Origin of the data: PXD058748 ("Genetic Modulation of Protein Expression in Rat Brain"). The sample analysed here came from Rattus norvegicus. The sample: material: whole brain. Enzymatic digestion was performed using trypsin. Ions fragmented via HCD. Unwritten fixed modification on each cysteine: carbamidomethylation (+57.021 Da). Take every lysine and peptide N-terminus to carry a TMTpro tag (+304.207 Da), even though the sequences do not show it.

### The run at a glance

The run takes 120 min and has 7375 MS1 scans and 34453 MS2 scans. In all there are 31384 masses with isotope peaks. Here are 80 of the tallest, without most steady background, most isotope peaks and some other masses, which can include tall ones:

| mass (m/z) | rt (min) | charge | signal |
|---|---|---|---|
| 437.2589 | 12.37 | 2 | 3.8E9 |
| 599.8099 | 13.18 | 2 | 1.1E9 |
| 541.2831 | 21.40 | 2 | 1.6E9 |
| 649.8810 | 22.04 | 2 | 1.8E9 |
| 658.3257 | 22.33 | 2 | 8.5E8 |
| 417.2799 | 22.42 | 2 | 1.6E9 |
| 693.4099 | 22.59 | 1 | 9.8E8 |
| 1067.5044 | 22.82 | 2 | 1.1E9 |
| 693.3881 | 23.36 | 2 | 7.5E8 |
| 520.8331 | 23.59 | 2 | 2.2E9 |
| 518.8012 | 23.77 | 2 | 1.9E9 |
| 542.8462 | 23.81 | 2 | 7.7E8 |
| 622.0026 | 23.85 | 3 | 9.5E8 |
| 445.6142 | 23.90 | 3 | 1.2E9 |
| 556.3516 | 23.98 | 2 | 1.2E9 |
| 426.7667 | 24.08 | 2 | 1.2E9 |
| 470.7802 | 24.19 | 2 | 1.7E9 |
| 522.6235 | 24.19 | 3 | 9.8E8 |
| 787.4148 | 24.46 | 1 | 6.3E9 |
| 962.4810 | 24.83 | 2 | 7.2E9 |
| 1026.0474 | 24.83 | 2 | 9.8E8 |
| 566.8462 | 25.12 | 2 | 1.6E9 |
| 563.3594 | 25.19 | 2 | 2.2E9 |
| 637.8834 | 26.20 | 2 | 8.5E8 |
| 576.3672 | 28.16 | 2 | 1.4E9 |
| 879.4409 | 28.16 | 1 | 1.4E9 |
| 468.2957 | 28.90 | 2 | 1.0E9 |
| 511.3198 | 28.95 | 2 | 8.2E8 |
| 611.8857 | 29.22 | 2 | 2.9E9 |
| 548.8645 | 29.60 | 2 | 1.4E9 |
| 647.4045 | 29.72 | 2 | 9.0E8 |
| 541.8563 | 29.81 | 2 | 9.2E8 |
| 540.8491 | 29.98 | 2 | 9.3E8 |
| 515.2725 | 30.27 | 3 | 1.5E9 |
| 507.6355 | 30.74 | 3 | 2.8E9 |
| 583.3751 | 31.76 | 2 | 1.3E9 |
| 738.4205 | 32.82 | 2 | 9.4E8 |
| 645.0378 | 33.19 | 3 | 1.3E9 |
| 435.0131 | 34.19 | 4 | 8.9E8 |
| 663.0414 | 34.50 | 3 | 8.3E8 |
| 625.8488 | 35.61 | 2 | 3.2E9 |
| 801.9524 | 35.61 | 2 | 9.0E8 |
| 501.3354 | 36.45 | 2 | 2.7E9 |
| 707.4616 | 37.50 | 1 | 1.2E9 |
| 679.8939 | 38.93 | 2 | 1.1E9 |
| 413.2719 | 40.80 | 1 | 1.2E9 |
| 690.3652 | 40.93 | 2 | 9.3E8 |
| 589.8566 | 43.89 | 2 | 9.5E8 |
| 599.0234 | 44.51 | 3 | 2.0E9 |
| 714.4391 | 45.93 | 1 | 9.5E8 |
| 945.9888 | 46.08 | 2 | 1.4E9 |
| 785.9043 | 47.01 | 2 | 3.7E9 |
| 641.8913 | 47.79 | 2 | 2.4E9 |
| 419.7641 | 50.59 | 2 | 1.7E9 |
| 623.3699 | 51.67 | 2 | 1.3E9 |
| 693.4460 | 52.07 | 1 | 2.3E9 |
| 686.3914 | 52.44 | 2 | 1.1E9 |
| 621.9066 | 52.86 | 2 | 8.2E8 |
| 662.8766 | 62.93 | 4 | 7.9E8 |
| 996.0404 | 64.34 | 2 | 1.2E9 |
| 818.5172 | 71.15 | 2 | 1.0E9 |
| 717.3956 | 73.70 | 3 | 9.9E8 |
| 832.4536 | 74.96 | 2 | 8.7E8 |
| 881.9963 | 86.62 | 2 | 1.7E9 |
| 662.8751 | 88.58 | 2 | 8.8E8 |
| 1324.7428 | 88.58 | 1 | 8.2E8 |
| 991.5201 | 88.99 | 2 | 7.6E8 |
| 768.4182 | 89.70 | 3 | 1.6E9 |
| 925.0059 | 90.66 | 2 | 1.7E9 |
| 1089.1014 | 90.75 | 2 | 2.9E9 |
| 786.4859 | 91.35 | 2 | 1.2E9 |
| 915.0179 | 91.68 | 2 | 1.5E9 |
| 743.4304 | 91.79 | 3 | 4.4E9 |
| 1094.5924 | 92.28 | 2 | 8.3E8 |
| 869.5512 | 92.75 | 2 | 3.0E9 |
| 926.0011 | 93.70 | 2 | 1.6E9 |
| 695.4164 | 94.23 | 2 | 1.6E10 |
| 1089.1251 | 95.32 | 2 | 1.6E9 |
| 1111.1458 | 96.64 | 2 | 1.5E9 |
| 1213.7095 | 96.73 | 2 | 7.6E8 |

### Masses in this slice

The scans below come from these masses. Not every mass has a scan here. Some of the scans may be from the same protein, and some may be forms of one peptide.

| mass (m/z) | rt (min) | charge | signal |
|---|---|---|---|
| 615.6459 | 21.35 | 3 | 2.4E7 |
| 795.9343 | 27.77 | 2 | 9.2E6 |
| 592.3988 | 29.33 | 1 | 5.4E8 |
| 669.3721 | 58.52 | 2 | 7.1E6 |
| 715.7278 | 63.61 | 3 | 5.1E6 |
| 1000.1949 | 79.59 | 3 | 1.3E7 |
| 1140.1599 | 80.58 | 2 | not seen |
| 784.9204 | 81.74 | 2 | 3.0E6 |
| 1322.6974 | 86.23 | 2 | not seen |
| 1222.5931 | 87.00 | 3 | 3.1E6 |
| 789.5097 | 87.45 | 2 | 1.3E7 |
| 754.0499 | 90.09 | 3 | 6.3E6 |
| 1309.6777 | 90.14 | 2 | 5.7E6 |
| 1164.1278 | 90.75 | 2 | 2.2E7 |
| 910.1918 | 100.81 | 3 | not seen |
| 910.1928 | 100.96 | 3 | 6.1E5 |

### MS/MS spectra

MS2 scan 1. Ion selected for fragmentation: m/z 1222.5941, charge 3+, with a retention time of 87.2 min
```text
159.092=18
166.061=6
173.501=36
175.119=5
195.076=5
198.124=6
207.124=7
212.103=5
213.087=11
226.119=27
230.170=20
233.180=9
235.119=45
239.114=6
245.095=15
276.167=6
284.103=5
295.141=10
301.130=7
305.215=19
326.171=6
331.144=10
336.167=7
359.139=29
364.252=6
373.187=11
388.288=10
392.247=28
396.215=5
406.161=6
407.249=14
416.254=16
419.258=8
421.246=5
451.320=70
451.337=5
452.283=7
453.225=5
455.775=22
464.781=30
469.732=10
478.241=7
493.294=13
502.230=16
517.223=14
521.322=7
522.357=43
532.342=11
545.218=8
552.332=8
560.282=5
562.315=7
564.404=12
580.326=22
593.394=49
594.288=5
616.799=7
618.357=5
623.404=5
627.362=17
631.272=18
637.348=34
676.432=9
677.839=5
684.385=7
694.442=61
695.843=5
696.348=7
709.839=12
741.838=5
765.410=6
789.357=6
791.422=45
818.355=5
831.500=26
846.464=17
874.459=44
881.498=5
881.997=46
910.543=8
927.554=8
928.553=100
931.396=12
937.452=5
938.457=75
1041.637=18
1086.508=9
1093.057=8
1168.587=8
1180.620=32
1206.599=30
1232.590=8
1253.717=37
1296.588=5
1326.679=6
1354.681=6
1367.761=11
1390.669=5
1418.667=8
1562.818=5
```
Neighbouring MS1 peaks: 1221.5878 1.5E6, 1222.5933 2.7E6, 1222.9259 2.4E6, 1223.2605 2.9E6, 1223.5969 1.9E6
Assignment: STSGPGM[Oxidation]PM[Oxidation]NWPQFEEWNPDLPHTAAK 99%
Protein: Protein kinase C and casein kinase substrate in neurons protein 1 (Pacsin1, Q9Z0W5)
Fragment assignments: 159.09 -> imm W, 198.12 -> PQ-CO internal, 207.12 -> PH-CO internal, 212.10 -> NP internal, 213.09 -> PD internal, 226.12 -> PQ internal, 235.12 -> PH internal, 239.11 -> HT internal, 245.10 -> M[Oxidation]P internal, 301.13 -> NW internal, 305.22 -> whole tag, 326.17 -> PDL internal, 336.17 -> PHT internal, 359.14 -> PM[Oxidation]N internal, 364.25 -> a1, 373.19 -> PQF internal, 392.25 -> b1, 406.16 -> FEE internal, 407.25 -> y5-H2O^2, 416.25 -> y5^2, 451.32 -> y1, 455.78 -> y6-H2O^2, 464.78 -> y6^2, 478.24 -> PHTAA internal, 493.29 -> b2, 502.23 -> PQFE internal, 521.32 -> y7^2, 522.36 -> y2, 545.22 -> PM[Oxidation]NW internal, 552.33 -> a3, 560.28 -> PDLPH internal, 562.32 -> b3-H2O, 580.33 -> b3, 593.39 -> y3, 618.36 -> y9-H2O^2, 627.36 -> y9^2, 631.27 -> PQFEE internal, 637.35 -> b4, 676.43 -> y4-H2O, 684.39 -> y10^2, 694.44 -> y4, 791.42 -> b6, 831.50 -> y5, 874.46 -> b7-CH4SO, 910.54 -> y6-H2O, 928.55 -> y6, 938.46 -> b7, 1041.64 -> y7, 1232.59 -> b10-CH4SO, 1253.72 -> y9, 1296.59 -> b10, 1367.76 -> y10, 1418.67 -> b11-CH4SO

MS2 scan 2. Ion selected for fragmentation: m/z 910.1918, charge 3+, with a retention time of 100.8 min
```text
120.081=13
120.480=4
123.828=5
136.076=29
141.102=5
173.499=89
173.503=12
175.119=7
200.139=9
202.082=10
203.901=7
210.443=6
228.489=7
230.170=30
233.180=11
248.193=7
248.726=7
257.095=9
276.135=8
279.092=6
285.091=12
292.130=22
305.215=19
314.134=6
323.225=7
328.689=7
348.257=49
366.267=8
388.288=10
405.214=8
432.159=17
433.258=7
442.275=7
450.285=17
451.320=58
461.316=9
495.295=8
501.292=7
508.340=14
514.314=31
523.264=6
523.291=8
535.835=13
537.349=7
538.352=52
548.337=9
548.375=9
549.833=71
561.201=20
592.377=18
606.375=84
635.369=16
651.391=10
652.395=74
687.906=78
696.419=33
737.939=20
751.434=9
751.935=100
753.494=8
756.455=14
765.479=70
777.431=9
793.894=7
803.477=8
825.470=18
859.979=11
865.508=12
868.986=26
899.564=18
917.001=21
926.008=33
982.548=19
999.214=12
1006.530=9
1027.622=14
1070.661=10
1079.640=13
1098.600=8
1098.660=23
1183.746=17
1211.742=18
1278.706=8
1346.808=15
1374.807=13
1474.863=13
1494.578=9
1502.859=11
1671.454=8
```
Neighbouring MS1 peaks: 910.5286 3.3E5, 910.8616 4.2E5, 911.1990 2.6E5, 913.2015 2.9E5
Assignment: RPIVEQALYQFSNLLNSK 99%
Protein: Plexin-B2 (Plxnb2, A6K7K6)
Fragment assignments: 120.08 -> imm F, 136.08 -> imm Y, 202.08 -> SN internal, 276.14 -> QF internal, 292.13 -> YQ internal, 305.22 -> whole tag, 405.21 -> LYQ internal, 450.29 -> b5^2, 451.32 -> y1, 461.32 -> b1, 514.31 -> b6^2, 538.35 -> y2, 549.83 -> b7^2, 606.38 -> b8^2, 635.37 -> y3-NH3, 652.40 -> y3, 687.91 -> b9^2, 751.94 -> b10^2, 753.49 -> b4-NH3, 765.48 -> y4, 825.47 -> b11^2, 859.98 -> b12-H2O^2, 868.99 -> b12^2, 899.56 -> b5, 917.00 -> b13-H2O^2, 926.01 -> b13^2, 982.55 -> b14^2, 1027.62 -> b6, 1070.66 -> a7, 1079.64 -> y7, 1098.66 -> b7, 1183.75 -> a8, 1211.74 -> b8, 1346.81 -> a9, 1374.81 -> b9, 1474.86 -> a10, 1502.86 -> b10

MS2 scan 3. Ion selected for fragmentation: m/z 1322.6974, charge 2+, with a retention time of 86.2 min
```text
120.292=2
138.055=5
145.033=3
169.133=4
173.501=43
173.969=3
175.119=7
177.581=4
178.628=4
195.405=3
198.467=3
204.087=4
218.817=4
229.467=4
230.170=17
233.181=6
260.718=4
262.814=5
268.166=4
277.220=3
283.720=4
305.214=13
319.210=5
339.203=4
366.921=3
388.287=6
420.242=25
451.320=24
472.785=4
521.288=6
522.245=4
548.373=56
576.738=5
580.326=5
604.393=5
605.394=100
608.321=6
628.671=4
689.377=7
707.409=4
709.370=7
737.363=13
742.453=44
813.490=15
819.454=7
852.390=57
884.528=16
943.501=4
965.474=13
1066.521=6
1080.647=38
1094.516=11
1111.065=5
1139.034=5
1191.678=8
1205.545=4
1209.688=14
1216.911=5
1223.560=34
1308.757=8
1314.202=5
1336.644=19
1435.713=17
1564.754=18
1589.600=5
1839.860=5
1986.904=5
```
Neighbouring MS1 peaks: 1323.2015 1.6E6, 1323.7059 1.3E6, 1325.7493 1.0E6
Assignment: DTSEDIEELVEPVAAHGPK 99%
Protein: 26S proteasome non-ATPase regulatory subunit 1 (Psmd1, O88761)
Fragment assignments: 268.17 -> PVA internal, 305.21 -> whole tag, 339.20 -> PVAA internal, 420.24 -> b1, 451.32 -> y1, 521.29 -> b2, 548.37 -> y2, 580.33 -> a3, 605.39 -> y3, 608.32 -> b3, 709.37 -> a4, 737.36 -> b4, 742.45 -> y4, 813.49 -> y5, 852.39 -> b5, 884.53 -> y6, 965.47 -> b6, 1066.52 -> a7, 1080.65 -> y8, 1094.52 -> b7, 1191.68 -> y9-H2O, 1205.55 -> b8-H2O, 1209.69 -> y9, 1223.56 -> b8, 1308.76 -> y10, 1336.64 -> b9, 1435.71 -> b10, 1564.75 -> b11

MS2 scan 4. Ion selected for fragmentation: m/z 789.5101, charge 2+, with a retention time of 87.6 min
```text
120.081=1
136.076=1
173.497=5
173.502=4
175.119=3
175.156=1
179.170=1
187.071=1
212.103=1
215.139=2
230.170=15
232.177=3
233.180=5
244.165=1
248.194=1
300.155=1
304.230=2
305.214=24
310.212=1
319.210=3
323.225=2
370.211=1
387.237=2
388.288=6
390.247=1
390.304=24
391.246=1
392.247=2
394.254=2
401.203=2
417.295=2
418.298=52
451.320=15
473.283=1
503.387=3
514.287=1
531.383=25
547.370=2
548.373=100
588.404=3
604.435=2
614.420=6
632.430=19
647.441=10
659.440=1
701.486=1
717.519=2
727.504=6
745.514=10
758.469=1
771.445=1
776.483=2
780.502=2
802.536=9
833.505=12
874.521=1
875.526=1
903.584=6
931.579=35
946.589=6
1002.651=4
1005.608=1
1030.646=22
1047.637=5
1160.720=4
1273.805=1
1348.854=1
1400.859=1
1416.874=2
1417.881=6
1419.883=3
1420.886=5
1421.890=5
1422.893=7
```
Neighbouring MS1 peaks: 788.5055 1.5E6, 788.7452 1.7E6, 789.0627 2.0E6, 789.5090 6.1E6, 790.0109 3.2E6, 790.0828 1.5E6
Assignment: ILTLGEVPK 99%
Protein: Exportin 7 (Xpo7, F1LQM9)
Fragment assignments: 187.07 -> GE internal, 215.14 -> LT internal, 300.16 -> LGE internal, 305.21 -> whole tag, 390.30 -> a1, 401.20 -> TLGE internal, 418.30 -> b1, 451.32 -> y1, 503.39 -> a2, 531.38 -> b2, 548.37 -> y2, 604.44 -> a3, 614.42 -> b3-H2O, 632.43 -> b3, 647.44 -> y3, 717.52 -> a4, 727.50 -> b4-H2O, 745.51 -> b4, 758.47 -> y4-H2O, 776.48 -> y4, 780.50 -> prec-H2O^2, 802.54 -> b5, 833.51 -> y5, 903.58 -> a6, 931.58 -> b6, 946.59 -> y6, 1002.65 -> a7, 1030.65 -> b7, 1047.64 -> y7, 1160.72 -> y8

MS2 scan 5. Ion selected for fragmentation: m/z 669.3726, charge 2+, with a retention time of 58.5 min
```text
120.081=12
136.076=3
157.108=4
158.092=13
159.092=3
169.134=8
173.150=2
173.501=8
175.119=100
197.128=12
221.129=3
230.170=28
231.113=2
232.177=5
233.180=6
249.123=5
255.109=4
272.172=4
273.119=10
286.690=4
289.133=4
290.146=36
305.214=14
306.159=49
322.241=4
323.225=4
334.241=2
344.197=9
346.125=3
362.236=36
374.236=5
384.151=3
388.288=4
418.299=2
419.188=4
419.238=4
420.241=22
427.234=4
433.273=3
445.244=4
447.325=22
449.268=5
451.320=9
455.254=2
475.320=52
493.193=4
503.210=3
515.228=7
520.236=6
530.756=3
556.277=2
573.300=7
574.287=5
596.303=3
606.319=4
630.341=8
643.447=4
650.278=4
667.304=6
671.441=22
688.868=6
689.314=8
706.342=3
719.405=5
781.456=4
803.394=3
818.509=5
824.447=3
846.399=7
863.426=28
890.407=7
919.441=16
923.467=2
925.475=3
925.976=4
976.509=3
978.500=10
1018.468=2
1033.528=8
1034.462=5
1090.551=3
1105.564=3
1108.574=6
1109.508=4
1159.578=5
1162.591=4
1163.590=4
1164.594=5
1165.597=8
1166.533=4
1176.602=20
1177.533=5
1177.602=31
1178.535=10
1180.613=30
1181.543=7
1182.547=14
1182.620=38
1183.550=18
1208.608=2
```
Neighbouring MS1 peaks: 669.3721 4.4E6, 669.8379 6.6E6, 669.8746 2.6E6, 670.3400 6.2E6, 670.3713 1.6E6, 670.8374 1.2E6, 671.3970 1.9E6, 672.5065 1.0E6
Assignment: GIPVFTEDR 99%
Protein: Plexin-A4 (Plxna4, D3ZES7)
Fragment assignments: 120.08 -> imm F, 157.11 -> y1-H2O, 158.09 -> y1-NH3, 175.12 -> y1, 273.12 -> y2-NH3, 290.15 -> y2, 305.21 -> whole tag, 334.24 -> a1, 344.20 -> PVF internal, 346.13 -> TED internal, 362.24 -> b1, 419.19 -> y3, 445.24 -> PVFT internal, 447.33 -> a2, 475.32 -> b2, 493.19 -> FTED internal, 503.21 -> y4-NH3, 520.24 -> y4, 574.29 -> PVFTE internal, 643.45 -> a4, 650.28 -> y5-NH3, 667.30 -> y5, 671.44 -> b4, 689.31 -> PVFTED internal, 818.51 -> b5, 846.40 -> y7-NH3, 863.43 -> y7, 976.51 -> y8

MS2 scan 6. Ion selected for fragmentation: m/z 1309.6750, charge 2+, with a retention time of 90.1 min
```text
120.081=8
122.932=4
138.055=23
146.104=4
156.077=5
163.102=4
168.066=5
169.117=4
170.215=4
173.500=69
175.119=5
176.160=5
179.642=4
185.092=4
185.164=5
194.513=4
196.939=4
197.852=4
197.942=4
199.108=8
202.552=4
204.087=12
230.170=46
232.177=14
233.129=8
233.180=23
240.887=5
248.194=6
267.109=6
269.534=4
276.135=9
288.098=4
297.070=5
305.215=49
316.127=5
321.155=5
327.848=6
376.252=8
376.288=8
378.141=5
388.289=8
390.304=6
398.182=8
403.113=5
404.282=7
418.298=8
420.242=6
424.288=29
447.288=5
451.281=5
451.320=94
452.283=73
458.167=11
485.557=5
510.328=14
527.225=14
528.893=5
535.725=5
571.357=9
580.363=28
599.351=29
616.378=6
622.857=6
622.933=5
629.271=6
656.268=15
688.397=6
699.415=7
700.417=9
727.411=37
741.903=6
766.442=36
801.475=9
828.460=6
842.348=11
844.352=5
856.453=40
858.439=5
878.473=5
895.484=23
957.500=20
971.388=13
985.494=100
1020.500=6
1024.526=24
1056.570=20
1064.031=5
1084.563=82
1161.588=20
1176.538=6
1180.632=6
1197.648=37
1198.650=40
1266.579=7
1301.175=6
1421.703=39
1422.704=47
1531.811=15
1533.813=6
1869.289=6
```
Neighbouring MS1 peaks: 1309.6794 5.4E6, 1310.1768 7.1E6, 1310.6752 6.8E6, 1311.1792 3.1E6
Assignment: FFQEEVIPYHEEWEK 99%
Protein: Long-chain specific acyl-CoA dehydrogenase, mitochondrial (Acadl, P15650)
Fragment assignments: 120.08 -> imm F, 267.11 -> HE internal, 276.14 -> FQ internal, 305.22 -> whole tag, 316.13 -> EW internal, 398.18 -> PYH internal, 424.29 -> a1, 451.32 -> y1, 452.28 -> b1, 527.23 -> PYHE internal, 571.36 -> a2, 580.36 -> y2, 599.35 -> b2, 656.27 -> PYHEE internal, 699.42 -> a3, 727.41 -> b3, 766.44 -> y3, 828.46 -> a4, 842.35 -> PYHEEW internal, 856.45 -> b4, 895.48 -> y4, 957.50 -> a5, 985.49 -> b5, 1024.53 -> y5, 1056.57 -> a6, 1084.56 -> b6, 1161.59 -> y6, 1180.63 -> b7-NH3, 1197.65 -> b7, 1198.65 -> b7 iso1, 1421.70 -> y8, 1422.70 -> y8 iso1

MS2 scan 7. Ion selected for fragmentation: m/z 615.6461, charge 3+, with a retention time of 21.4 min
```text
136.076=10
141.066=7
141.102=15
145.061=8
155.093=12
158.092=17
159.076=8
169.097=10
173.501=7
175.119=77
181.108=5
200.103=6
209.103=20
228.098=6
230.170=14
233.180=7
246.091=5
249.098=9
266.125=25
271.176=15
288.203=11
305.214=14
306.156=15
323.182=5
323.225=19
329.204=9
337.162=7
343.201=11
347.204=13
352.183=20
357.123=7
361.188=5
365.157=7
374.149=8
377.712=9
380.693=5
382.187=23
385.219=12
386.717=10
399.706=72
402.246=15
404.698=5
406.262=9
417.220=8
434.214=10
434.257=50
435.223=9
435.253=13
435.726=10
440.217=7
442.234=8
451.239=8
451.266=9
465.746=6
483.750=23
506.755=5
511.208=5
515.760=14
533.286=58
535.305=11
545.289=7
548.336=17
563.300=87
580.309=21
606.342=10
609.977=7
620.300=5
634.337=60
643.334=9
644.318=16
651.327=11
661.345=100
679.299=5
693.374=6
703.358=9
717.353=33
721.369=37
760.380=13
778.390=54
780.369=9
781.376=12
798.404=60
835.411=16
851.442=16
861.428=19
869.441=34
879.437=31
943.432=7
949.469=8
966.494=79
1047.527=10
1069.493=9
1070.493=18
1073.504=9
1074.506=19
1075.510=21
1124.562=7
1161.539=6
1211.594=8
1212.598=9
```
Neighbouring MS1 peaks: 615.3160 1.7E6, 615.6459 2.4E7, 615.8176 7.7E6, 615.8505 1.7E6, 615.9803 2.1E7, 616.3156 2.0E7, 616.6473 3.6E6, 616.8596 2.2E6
Assignment: EEASGTPAHQMNLR 99%
Protein: FERM domain containing kindlin 2 (Fermt2, A0A8I6G699)
Fragment assignments: 141.07 -> AS-H2O internal, 141.10 -> PA-CO internal, 145.06 -> SG internal, 158.09 -> y1-NH3, 159.08 -> AS internal, 169.10 -> PA internal, 175.12 -> y1, 181.11 -> AH-CO internal, 209.10 -> AH internal, 246.09 -> MN internal, 266.13 -> HQ internal, 271.18 -> y2-NH3, 288.20 -> y2, 305.21 -> whole tag, 306.16 -> PAH internal, 337.16 -> AHQ internal, 374.15 -> QMN internal, 385.22 -> y3-NH3, 399.71 -> y6^2, 402.25 -> y3, 406.26 -> a1, 434.21 -> PAHQ internal, 434.26 -> b1, 435.22 -> y7^2, 435.73 -> y7^2 iso1, 483.75 -> y8^2, 511.21 -> HQMN internal, 533.29 -> y4, 535.31 -> a2, 545.29 -> b2-H2O, 563.30 -> b2, 606.34 -> a3, 634.34 -> b3, 644.32 -> y5-NH3, 661.35 -> y5, 679.30 -> PAHQMN internal, 693.37 -> a4, 703.36 -> b4-H2O, 721.37 -> b4, 760.38 -> b5-H2O, 778.39 -> b5, 781.38 -> y6-NH3, 798.40 -> y6, 851.44 -> a6, 861.43 -> b6-H2O, 869.44 -> y7, 879.44 -> b6, 949.47 -> y8-NH3, 966.49 -> y8, 1047.53 -> b8, 1124.56 -> y10, 1211.59 -> y11, 1212.60 -> y11 iso1

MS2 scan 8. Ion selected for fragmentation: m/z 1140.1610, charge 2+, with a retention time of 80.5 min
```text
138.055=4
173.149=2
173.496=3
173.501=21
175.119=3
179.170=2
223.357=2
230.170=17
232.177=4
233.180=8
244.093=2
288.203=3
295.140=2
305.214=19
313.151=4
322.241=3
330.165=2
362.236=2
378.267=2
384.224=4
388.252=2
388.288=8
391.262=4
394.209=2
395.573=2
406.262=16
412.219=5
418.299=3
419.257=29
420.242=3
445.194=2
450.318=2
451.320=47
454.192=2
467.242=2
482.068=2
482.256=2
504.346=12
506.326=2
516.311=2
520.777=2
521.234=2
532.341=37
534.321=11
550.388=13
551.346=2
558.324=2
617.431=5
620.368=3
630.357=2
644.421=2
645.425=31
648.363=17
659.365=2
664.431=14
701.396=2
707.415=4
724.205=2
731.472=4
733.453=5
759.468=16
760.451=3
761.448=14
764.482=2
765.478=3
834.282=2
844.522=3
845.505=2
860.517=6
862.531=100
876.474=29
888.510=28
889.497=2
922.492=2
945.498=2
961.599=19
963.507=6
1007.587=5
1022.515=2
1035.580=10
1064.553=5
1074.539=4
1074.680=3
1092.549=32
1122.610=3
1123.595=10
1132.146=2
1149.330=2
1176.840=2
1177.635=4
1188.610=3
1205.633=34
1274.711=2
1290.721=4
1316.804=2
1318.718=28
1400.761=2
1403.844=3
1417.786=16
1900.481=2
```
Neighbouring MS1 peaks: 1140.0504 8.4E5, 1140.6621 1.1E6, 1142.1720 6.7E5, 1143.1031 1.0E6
Assignment: TQNLDSELIVPTNVK 99%
Protein: Pleckstrin homology domain interacting protein (Phip, F1M3B3)
Fragment assignments: 295.14 -> PTN-H2O internal, 305.21 -> whole tag, 313.15 -> PTN internal, 330.17 -> SEL internal, 378.27 -> a1, 406.26 -> b1, 412.22 -> VPTN internal, 445.19 -> LDSE internal, 451.32 -> y1, 506.33 -> a2, 516.31 -> b2-H2O, 534.32 -> b2, 550.39 -> y2, 620.37 -> a3, 630.36 -> b3-H2O, 648.36 -> b3, 664.43 -> y3, 733.45 -> a4, 761.45 -> b4, 765.48 -> y4, 844.52 -> y5-H2O, 845.51 -> y5-NH3, 862.53 -> y5, 876.47 -> b5, 945.50 -> b6-H2O, 961.60 -> y6, 963.51 -> b6, 1064.55 -> a7, 1074.54 -> b7-H2O, 1074.68 -> y7, 1092.55 -> b7, 1177.64 -> a8, 1188.61 -> b8-NH3, 1205.63 -> b8, 1290.72 -> a9, 1316.80 -> y9, 1318.72 -> b9, 1400.76 -> b10-NH3, 1403.84 -> y10, 1417.79 -> b10

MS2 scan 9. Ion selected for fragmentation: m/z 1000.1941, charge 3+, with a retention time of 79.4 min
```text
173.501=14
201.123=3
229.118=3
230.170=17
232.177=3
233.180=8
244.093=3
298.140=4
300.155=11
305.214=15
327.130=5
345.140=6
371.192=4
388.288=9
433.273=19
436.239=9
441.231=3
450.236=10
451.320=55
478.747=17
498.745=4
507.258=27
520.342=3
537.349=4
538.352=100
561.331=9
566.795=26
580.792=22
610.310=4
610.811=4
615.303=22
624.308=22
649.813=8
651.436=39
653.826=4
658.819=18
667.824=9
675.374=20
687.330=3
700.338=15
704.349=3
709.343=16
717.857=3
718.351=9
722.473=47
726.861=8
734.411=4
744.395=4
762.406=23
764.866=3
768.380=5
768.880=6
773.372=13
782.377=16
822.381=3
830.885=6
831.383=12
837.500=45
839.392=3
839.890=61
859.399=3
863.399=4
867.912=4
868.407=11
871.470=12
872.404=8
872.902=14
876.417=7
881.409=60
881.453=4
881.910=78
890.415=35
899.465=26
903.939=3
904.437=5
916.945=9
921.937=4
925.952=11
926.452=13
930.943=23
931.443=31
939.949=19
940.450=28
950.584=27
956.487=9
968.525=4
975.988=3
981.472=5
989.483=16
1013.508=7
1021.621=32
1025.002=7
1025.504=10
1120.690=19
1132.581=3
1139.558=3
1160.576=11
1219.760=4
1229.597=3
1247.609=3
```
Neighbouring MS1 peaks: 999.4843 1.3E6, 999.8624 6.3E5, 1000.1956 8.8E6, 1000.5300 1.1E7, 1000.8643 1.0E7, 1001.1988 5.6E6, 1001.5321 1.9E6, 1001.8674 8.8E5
Assignment: QQNSHGGFSSTQDTVVALDALSK 99%
Protein: Murinoglobulin-1 (Mug1, Q03626) (or a close relative)
Fragment assignments: 201.12 -> TV internal, 229.12 -> LD internal, 244.09 -> QD internal, 300.16 -> ALD internal, 305.21 -> whole tag, 327.13 -> TQD-H2O internal, 345.14 -> TQD internal, 371.19 -> ALDA internal, 433.27 -> b1, 441.23 -> b5-H2O^2, 450.24 -> b5^2, 451.32 -> y1, 478.75 -> b6^2, 498.75 -> b7-NH3^2, 507.26 -> b7^2, 520.34 -> y2-H2O, 538.35 -> y2, 561.33 -> b2, 580.79 -> b8^2, 615.30 -> b9-H2O^2, 624.31 -> b9^2, 651.44 -> y3, 658.82 -> b10-H2O^2, 667.82 -> b10^2, 675.37 -> b3, 709.34 -> b11-H2O^2, 718.35 -> b11^2, 722.47 -> y4, 734.41 -> a4, 744.40 -> b4-H2O, 762.41 -> b4, 773.37 -> b12-H2O^2, 782.38 -> b12^2, 830.89 -> b13-H2O^2, 831.38 -> b13-NH3^2, 837.50 -> y5, 839.89 -> b13^2, 871.47 -> a5, 881.41 -> b14-H2O^2, 881.45 -> b5-H2O, 881.91 -> b14-H2O^2 iso1, 890.42 -> b14^2, 899.47 -> b5, 930.94 -> b15-H2O^2, 931.44 -> b15-NH3^2, 939.95 -> b15^2, 940.45 -> b15^2 iso1, 950.58 -> y6, 956.49 -> b6, 989.48 -> b16^2, 1013.51 -> b7, 1021.62 -> y7, 1025.00 -> b17^2, 1025.50 -> b17^2 iso1, 1120.69 -> y8, 1132.58 -> a8, 1160.58 -> b8, 1219.76 -> y9, 1229.60 -> b9-H2O, 1247.61 -> b9

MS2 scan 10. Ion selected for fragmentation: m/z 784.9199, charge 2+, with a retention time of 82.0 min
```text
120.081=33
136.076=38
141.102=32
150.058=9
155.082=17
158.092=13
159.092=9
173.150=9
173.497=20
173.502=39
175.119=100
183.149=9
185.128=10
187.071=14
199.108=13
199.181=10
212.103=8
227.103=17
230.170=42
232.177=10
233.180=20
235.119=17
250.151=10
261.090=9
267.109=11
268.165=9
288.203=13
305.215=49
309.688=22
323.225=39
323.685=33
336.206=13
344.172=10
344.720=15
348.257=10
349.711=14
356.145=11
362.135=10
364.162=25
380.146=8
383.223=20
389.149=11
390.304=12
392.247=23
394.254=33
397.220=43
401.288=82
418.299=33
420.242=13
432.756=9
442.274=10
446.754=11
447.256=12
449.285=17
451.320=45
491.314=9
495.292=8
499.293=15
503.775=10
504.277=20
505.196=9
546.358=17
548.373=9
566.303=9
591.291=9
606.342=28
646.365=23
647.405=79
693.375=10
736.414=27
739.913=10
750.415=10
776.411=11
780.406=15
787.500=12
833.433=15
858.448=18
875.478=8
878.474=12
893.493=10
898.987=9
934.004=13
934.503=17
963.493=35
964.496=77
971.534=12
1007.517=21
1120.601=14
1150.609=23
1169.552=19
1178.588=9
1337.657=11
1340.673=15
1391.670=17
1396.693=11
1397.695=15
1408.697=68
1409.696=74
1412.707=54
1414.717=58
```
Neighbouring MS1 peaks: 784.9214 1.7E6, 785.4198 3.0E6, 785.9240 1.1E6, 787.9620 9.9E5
Assignment: SVDSSLCDLLR 99%
Protein: Rho guanine nucleotide exchange factor 10 (Arhgef10, A6IWD5)
Fragment assignments: 158.09 -> y1-NH3, 175.12 -> y1, 288.20 -> y2, 305.22 -> whole tag, 392.25 -> b1, 401.29 -> y3, 491.31 -> b2, 499.29 -> y4-NH3, 606.34 -> b3, 693.38 -> b4, 776.41 -> prec-NH3^2, 780.41 -> b5, 858.45 -> y7-H2O, 875.48 -> b6-H2O, 893.49 -> b6, 963.49 -> y8

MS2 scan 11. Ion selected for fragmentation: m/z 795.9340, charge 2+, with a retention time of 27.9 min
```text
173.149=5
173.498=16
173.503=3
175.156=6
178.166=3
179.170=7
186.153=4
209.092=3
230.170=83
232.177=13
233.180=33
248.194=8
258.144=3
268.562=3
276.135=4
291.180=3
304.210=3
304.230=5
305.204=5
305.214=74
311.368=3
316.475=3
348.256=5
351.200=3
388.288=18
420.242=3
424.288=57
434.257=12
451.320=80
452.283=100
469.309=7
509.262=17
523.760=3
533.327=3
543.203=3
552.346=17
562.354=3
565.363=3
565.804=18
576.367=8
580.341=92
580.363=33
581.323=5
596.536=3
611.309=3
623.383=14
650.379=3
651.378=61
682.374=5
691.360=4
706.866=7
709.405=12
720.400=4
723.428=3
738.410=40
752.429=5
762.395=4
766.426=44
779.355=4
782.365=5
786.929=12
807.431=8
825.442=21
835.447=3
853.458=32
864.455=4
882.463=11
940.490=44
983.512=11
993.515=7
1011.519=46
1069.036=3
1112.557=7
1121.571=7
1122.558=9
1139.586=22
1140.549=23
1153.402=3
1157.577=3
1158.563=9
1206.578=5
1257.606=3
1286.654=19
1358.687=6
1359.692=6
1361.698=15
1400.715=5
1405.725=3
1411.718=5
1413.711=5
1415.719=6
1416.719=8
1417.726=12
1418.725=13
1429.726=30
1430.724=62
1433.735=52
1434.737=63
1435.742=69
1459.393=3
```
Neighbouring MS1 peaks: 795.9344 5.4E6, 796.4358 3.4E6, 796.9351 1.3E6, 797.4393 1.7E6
Assignment: FQASSGEEK 99%
Protein: Pleckstrin homology domain containing O2 (Plekho2, D3Z9K4)
Fragment assignments: 305.21 -> whole tag, 424.29 -> a1, 451.32 -> y1, 452.28 -> b1, 552.35 -> a2, 562.35 -> y2-H2O, 580.34 -> b2, 580.36 -> y2, 623.38 -> a3, 651.38 -> b3, 709.41 -> y3, 720.40 -> b4-H2O, 738.41 -> b4, 766.43 -> y4, 786.93 -> prec-H2O^2, 807.43 -> b5-H2O, 825.44 -> b5, 835.45 -> y5-H2O, 853.46 -> y5, 864.46 -> b6-H2O, 882.46 -> b6, 940.49 -> y6, 1112.56 -> a8, 1121.57 -> y8-H2O, 1139.59 -> y8, 1140.55 -> b8

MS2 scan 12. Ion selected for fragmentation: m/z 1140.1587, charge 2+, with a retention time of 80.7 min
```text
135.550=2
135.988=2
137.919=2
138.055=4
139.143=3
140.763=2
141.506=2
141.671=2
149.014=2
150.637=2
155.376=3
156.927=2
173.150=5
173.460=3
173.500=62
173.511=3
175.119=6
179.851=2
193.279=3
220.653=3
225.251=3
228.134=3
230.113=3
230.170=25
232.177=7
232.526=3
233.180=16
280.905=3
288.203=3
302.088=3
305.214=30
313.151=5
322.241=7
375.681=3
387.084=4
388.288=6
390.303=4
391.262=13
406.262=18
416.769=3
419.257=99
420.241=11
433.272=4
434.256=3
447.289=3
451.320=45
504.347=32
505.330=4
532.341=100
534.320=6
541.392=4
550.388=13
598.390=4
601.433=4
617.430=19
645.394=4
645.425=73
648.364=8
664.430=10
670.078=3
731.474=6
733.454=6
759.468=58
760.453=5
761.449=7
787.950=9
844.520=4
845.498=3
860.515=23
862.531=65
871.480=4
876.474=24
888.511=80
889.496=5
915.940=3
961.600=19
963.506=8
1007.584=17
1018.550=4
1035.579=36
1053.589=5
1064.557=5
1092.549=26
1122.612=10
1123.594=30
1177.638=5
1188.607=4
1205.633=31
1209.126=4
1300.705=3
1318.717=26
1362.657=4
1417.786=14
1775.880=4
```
The same precursor as scan 8 and at about the same time. Recurring here: that scan's b8, b9, b10, y1, y2, y3, y5 and y6.
Assignment: TQNLDSELIVPTNVK 99%
Protein: Pleckstrin homology domain interacting protein (Phip, F1M3B3)
Fragment assignments: 305.21 -> whole tag, 313.15 -> PTN internal, 406.26 -> b1, 451.32 -> y1, 534.32 -> b2, 550.39 -> y2, 648.36 -> b3, 664.43 -> y3, 733.45 -> a4, 761.45 -> b4, 844.52 -> y5-H2O, 845.50 -> y5-NH3, 862.53 -> y5, 876.47 -> b5, 961.60 -> y6, 963.51 -> b6, 1064.56 -> a7, 1092.55 -> b7, 1177.64 -> a8, 1188.61 -> b8-NH3, 1205.63 -> b8, 1300.71 -> b9-H2O, 1318.72 -> b9, 1417.79 -> b10

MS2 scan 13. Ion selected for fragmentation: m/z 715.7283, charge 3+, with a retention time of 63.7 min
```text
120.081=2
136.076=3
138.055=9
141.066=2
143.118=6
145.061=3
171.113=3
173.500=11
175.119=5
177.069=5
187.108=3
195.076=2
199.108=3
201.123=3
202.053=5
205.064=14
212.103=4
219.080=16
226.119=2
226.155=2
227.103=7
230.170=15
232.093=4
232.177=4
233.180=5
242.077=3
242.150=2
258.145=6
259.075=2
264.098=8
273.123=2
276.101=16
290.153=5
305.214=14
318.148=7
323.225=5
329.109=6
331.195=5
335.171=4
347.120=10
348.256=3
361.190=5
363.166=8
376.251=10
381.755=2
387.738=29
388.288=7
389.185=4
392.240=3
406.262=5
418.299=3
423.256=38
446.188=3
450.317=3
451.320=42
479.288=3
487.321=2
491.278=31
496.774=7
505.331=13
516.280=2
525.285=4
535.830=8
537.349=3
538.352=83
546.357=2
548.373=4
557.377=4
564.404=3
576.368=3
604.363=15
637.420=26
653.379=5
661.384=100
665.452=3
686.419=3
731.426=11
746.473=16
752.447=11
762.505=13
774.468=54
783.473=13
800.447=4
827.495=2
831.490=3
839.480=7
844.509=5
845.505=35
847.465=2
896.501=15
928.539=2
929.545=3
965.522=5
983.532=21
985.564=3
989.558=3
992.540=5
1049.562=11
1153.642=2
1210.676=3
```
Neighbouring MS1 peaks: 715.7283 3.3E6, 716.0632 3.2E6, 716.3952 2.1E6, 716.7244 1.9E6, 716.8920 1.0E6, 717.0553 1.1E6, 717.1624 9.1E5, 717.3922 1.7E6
Assignment: ADIGIAM[Oxidation]GISGSDVSK 99%
Protein: Sodium/potassium-transporting ATPase subunit alpha-2 (Atp1a2, P06686)
Fragment assignments: 143.12 -> IG-CO internal, 145.06 -> SG internal, 171.11 -> IG internal, 177.07 -> M[Oxidation]G-CO internal, 187.11 -> VS internal, 201.12 -> IS internal, 205.06 -> M[Oxidation]G internal, 219.08 -> AM[Oxidation] internal, 232.09 -> SGS internal, 242.15 -> GIA internal, 258.15 -> GIS internal, 276.10 -> AM[Oxidation]G internal, 305.21 -> whole tag, 318.15 -> M[Oxidation]GI internal, 347.12 -> SGSD internal, 348.26 -> a1, 376.25 -> b1, 389.19 -> GIAM[Oxidation] internal, 451.32 -> y1, 491.28 -> b2, 538.35 -> y2, 576.37 -> a3, 604.36 -> b3, 637.42 -> y3, 661.38 -> b4, 746.47 -> a5, 752.45 -> y4, 774.47 -> b5, 827.50 -> b6-H2O, 839.48 -> y5, 845.51 -> b6, 896.50 -> y6, 928.54 -> b7-CH4SO, 929.55 -> b7-CH4SO iso1, 965.52 -> y7-H2O, 983.53 -> y7, 985.56 -> b8-CH4SO, 992.54 -> b7, 1049.56 -> b8, 1153.64 -> y9

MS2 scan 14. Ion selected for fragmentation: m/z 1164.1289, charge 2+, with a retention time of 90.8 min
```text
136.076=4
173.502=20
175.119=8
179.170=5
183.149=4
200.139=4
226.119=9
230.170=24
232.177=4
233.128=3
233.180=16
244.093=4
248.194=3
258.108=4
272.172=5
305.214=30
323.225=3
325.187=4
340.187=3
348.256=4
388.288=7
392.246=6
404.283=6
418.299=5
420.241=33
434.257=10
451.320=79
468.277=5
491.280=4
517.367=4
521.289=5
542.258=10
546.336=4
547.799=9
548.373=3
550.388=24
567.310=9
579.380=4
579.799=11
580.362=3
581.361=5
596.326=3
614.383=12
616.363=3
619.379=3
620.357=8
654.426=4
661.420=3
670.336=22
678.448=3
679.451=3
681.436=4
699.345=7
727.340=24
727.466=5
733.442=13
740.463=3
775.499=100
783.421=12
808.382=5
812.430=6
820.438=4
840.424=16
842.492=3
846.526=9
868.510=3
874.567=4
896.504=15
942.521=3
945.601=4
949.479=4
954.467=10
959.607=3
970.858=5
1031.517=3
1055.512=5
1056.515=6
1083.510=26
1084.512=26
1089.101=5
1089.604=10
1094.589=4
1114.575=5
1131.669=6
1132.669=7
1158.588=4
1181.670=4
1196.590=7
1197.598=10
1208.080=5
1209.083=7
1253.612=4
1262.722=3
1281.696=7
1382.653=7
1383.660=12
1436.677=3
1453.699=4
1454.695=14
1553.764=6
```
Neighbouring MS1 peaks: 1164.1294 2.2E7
Assignment: DFCLNEIGEAVPQVK 99%
Protein: G protein-coupled receptor kinase 3 (Grk3, P26819)
Fragment assignments: 226.12 -> PQ internal, 244.09 -> NE internal, 258.11 -> GEA internal, 305.21 -> whole tag, 325.19 -> VPQ internal, 392.25 -> a1, 420.24 -> b1, 451.32 -> y1, 550.39 -> y2, 567.31 -> b2, 661.42 -> y3-NH3, 678.45 -> y3, 699.35 -> a3, 727.34 -> b3, 775.50 -> y4, 812.43 -> a4, 840.42 -> b4, 874.57 -> y5, 945.60 -> y6, 954.47 -> b5, 1055.51 -> a6, 1056.52 -> a6 iso1, 1083.51 -> b6, 1084.51 -> b6 iso1, 1131.67 -> y8, 1132.67 -> y8 iso1, 1196.59 -> b7, 1197.60 -> b7 iso1, 1253.61 -> b8, 1382.65 -> b9, 1383.66 -> b9 iso1, 1436.68 -> b10-NH3, 1453.70 -> b10

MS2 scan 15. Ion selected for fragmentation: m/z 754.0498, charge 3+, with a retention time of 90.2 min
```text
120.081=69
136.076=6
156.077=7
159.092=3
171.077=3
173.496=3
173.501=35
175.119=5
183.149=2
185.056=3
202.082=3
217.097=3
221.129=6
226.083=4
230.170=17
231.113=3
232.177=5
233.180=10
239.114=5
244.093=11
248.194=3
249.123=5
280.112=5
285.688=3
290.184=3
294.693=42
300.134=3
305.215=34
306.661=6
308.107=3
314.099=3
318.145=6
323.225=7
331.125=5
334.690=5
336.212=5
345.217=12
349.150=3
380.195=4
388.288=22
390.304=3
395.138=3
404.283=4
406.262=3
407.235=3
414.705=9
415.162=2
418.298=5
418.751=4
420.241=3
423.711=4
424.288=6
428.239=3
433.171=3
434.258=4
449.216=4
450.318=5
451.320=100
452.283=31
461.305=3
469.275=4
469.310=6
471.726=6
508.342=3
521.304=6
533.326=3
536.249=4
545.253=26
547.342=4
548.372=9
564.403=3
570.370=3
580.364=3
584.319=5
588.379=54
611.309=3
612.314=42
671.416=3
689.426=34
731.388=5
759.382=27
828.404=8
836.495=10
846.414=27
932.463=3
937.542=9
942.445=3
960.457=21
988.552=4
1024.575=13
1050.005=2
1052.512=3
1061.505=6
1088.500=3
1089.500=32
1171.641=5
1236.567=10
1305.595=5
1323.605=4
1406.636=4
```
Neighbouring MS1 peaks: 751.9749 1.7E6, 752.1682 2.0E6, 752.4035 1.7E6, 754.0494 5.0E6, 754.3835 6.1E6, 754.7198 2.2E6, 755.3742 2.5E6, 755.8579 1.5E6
Assignment: FCFSNEFSTFTHK 99%
Protein: Transmembrane emp24 domain-containing protein 7 (Tmed7, D3ZTX0)
Fragment assignments: 120.08 -> imm F, 202.08 -> SN internal, 221.13 -> TF-CO internal, 226.08 -> NE-H2O internal, 231.11 -> TF-H2O internal, 239.11 -> TH internal, 244.09 -> NE internal, 249.12 -> TF internal, 280.11 -> CF-CO internal, 294.69 -> y2^2, 305.22 -> whole tag, 308.11 -> CF internal, 331.13 -> SNE internal, 336.21 -> y3-H2O^2, 345.22 -> y3^2, 349.15 -> FSN internal, 395.14 -> CFS internal, 418.75 -> y4^2, 424.29 -> a1, 451.32 -> y1, 452.28 -> b1, 469.28 -> y5^2, 570.37 -> y2-H2O, 584.32 -> a2, 588.38 -> y2, 612.31 -> b2, 671.42 -> y3-H2O, 689.43 -> y3, 731.39 -> a3, 759.38 -> b3, 828.40 -> b4-H2O, 836.50 -> y4, 846.41 -> b4, 932.46 -> a5, 937.54 -> y5, 942.45 -> b5-H2O, 960.46 -> b5, 1024.58 -> y6, 1061.51 -> a6, 1089.50 -> b6, 1171.64 -> y7, 1236.57 -> b7, 1305.60 -> b8-H2O, 1323.61 -> b8, 1406.64 -> b9-H2O

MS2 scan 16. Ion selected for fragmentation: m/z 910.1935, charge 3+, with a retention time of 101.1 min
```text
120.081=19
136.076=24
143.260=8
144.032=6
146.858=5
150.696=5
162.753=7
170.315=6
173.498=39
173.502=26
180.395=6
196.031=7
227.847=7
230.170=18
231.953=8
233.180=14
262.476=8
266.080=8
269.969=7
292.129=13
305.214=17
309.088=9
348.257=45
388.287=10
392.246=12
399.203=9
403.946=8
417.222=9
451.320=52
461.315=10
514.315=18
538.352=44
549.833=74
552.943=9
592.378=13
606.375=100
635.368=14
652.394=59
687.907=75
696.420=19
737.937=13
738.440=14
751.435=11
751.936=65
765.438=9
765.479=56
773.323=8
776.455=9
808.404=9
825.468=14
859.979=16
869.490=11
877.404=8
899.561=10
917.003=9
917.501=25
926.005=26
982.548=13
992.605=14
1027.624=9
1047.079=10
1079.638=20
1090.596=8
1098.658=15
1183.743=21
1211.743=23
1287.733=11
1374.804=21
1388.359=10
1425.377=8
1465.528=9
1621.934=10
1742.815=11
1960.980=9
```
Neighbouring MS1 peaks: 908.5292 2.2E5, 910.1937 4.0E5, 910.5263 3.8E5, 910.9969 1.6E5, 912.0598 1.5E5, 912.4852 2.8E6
Same precursor as scan 2 and at about the same time. The peaks in common include scan 2's b11^2, b13^2, b14^2, y1, y2, y3, y4 and y7.
Assignment: RPIVEQALYQFSNLLNSK 99%
Protein: Plexin-B2 (Plxnb2, A6K7K6)
Fragment assignments: 120.08 -> imm F, 136.08 -> imm Y, 292.13 -> YQ internal, 305.21 -> whole tag, 451.32 -> y1, 461.32 -> b1, 514.32 -> b6^2, 538.35 -> y2, 549.83 -> b7^2, 606.38 -> b8^2, 635.37 -> y3-NH3, 652.39 -> y3, 687.91 -> b9^2, 751.94 -> b10^2, 765.48 -> y4, 825.47 -> b11^2, 859.98 -> b12-H2O^2, 899.56 -> b5, 917.00 -> b13-H2O^2, 917.50 -> b13-NH3^2, 926.01 -> b13^2, 982.55 -> b14^2, 992.61 -> y6, 1027.62 -> b6, 1079.64 -> y7, 1098.66 -> b7, 1183.74 -> a8, 1211.74 -> b8, 1374.80 -> b9

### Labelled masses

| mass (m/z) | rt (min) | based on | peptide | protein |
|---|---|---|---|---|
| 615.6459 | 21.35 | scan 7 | EEASGTPAHQMNLR | Fermt2 |
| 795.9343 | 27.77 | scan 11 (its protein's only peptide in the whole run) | FQASSGEEK | Plekho2 (rests on one peptide) |
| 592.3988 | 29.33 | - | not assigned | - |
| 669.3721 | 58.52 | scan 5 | GIPVFTEDR | Plxna4 |
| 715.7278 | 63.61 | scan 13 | ADIGIAM[Oxidation]GISGSDVSK | Atp1a2 |
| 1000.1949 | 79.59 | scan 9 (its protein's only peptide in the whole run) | QQNSHGGFSSTQDTVVALDALSK | Mug1 (or a close relative) (rests on one peptide) |
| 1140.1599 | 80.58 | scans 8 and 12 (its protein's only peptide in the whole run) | TQNLDSELIVPTNVK | Phip (rests on one peptide) |
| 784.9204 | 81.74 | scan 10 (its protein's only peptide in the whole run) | SVDSSLCDLLR | Arhgef10 (rests on one peptide) |
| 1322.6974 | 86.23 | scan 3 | DTSEDIEELVEPVAAHGPK | Psmd1 |
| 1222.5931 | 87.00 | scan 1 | STSGPGM[Oxidation]PM[Oxidation]NWPQFEEWNPDLPHTAAK | Pacsin1 |
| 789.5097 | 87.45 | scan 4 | ILTLGEVPK | Xpo7 |
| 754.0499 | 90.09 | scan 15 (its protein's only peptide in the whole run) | FCFSNEFSTFTHK | Tmed7 (rests on one peptide) |
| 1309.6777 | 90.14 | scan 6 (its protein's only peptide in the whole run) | FFQEEVIPYHEEWEK | Acadl (rests on one peptide) |
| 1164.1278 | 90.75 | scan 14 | DFCLNEIGEAVPQVK | Grk3 |
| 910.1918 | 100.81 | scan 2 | RPIVEQALYQFSNLLNSK | Plxnb2 |
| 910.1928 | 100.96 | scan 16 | RPIVEQALYQFSNLLNSK | Plxnb2 |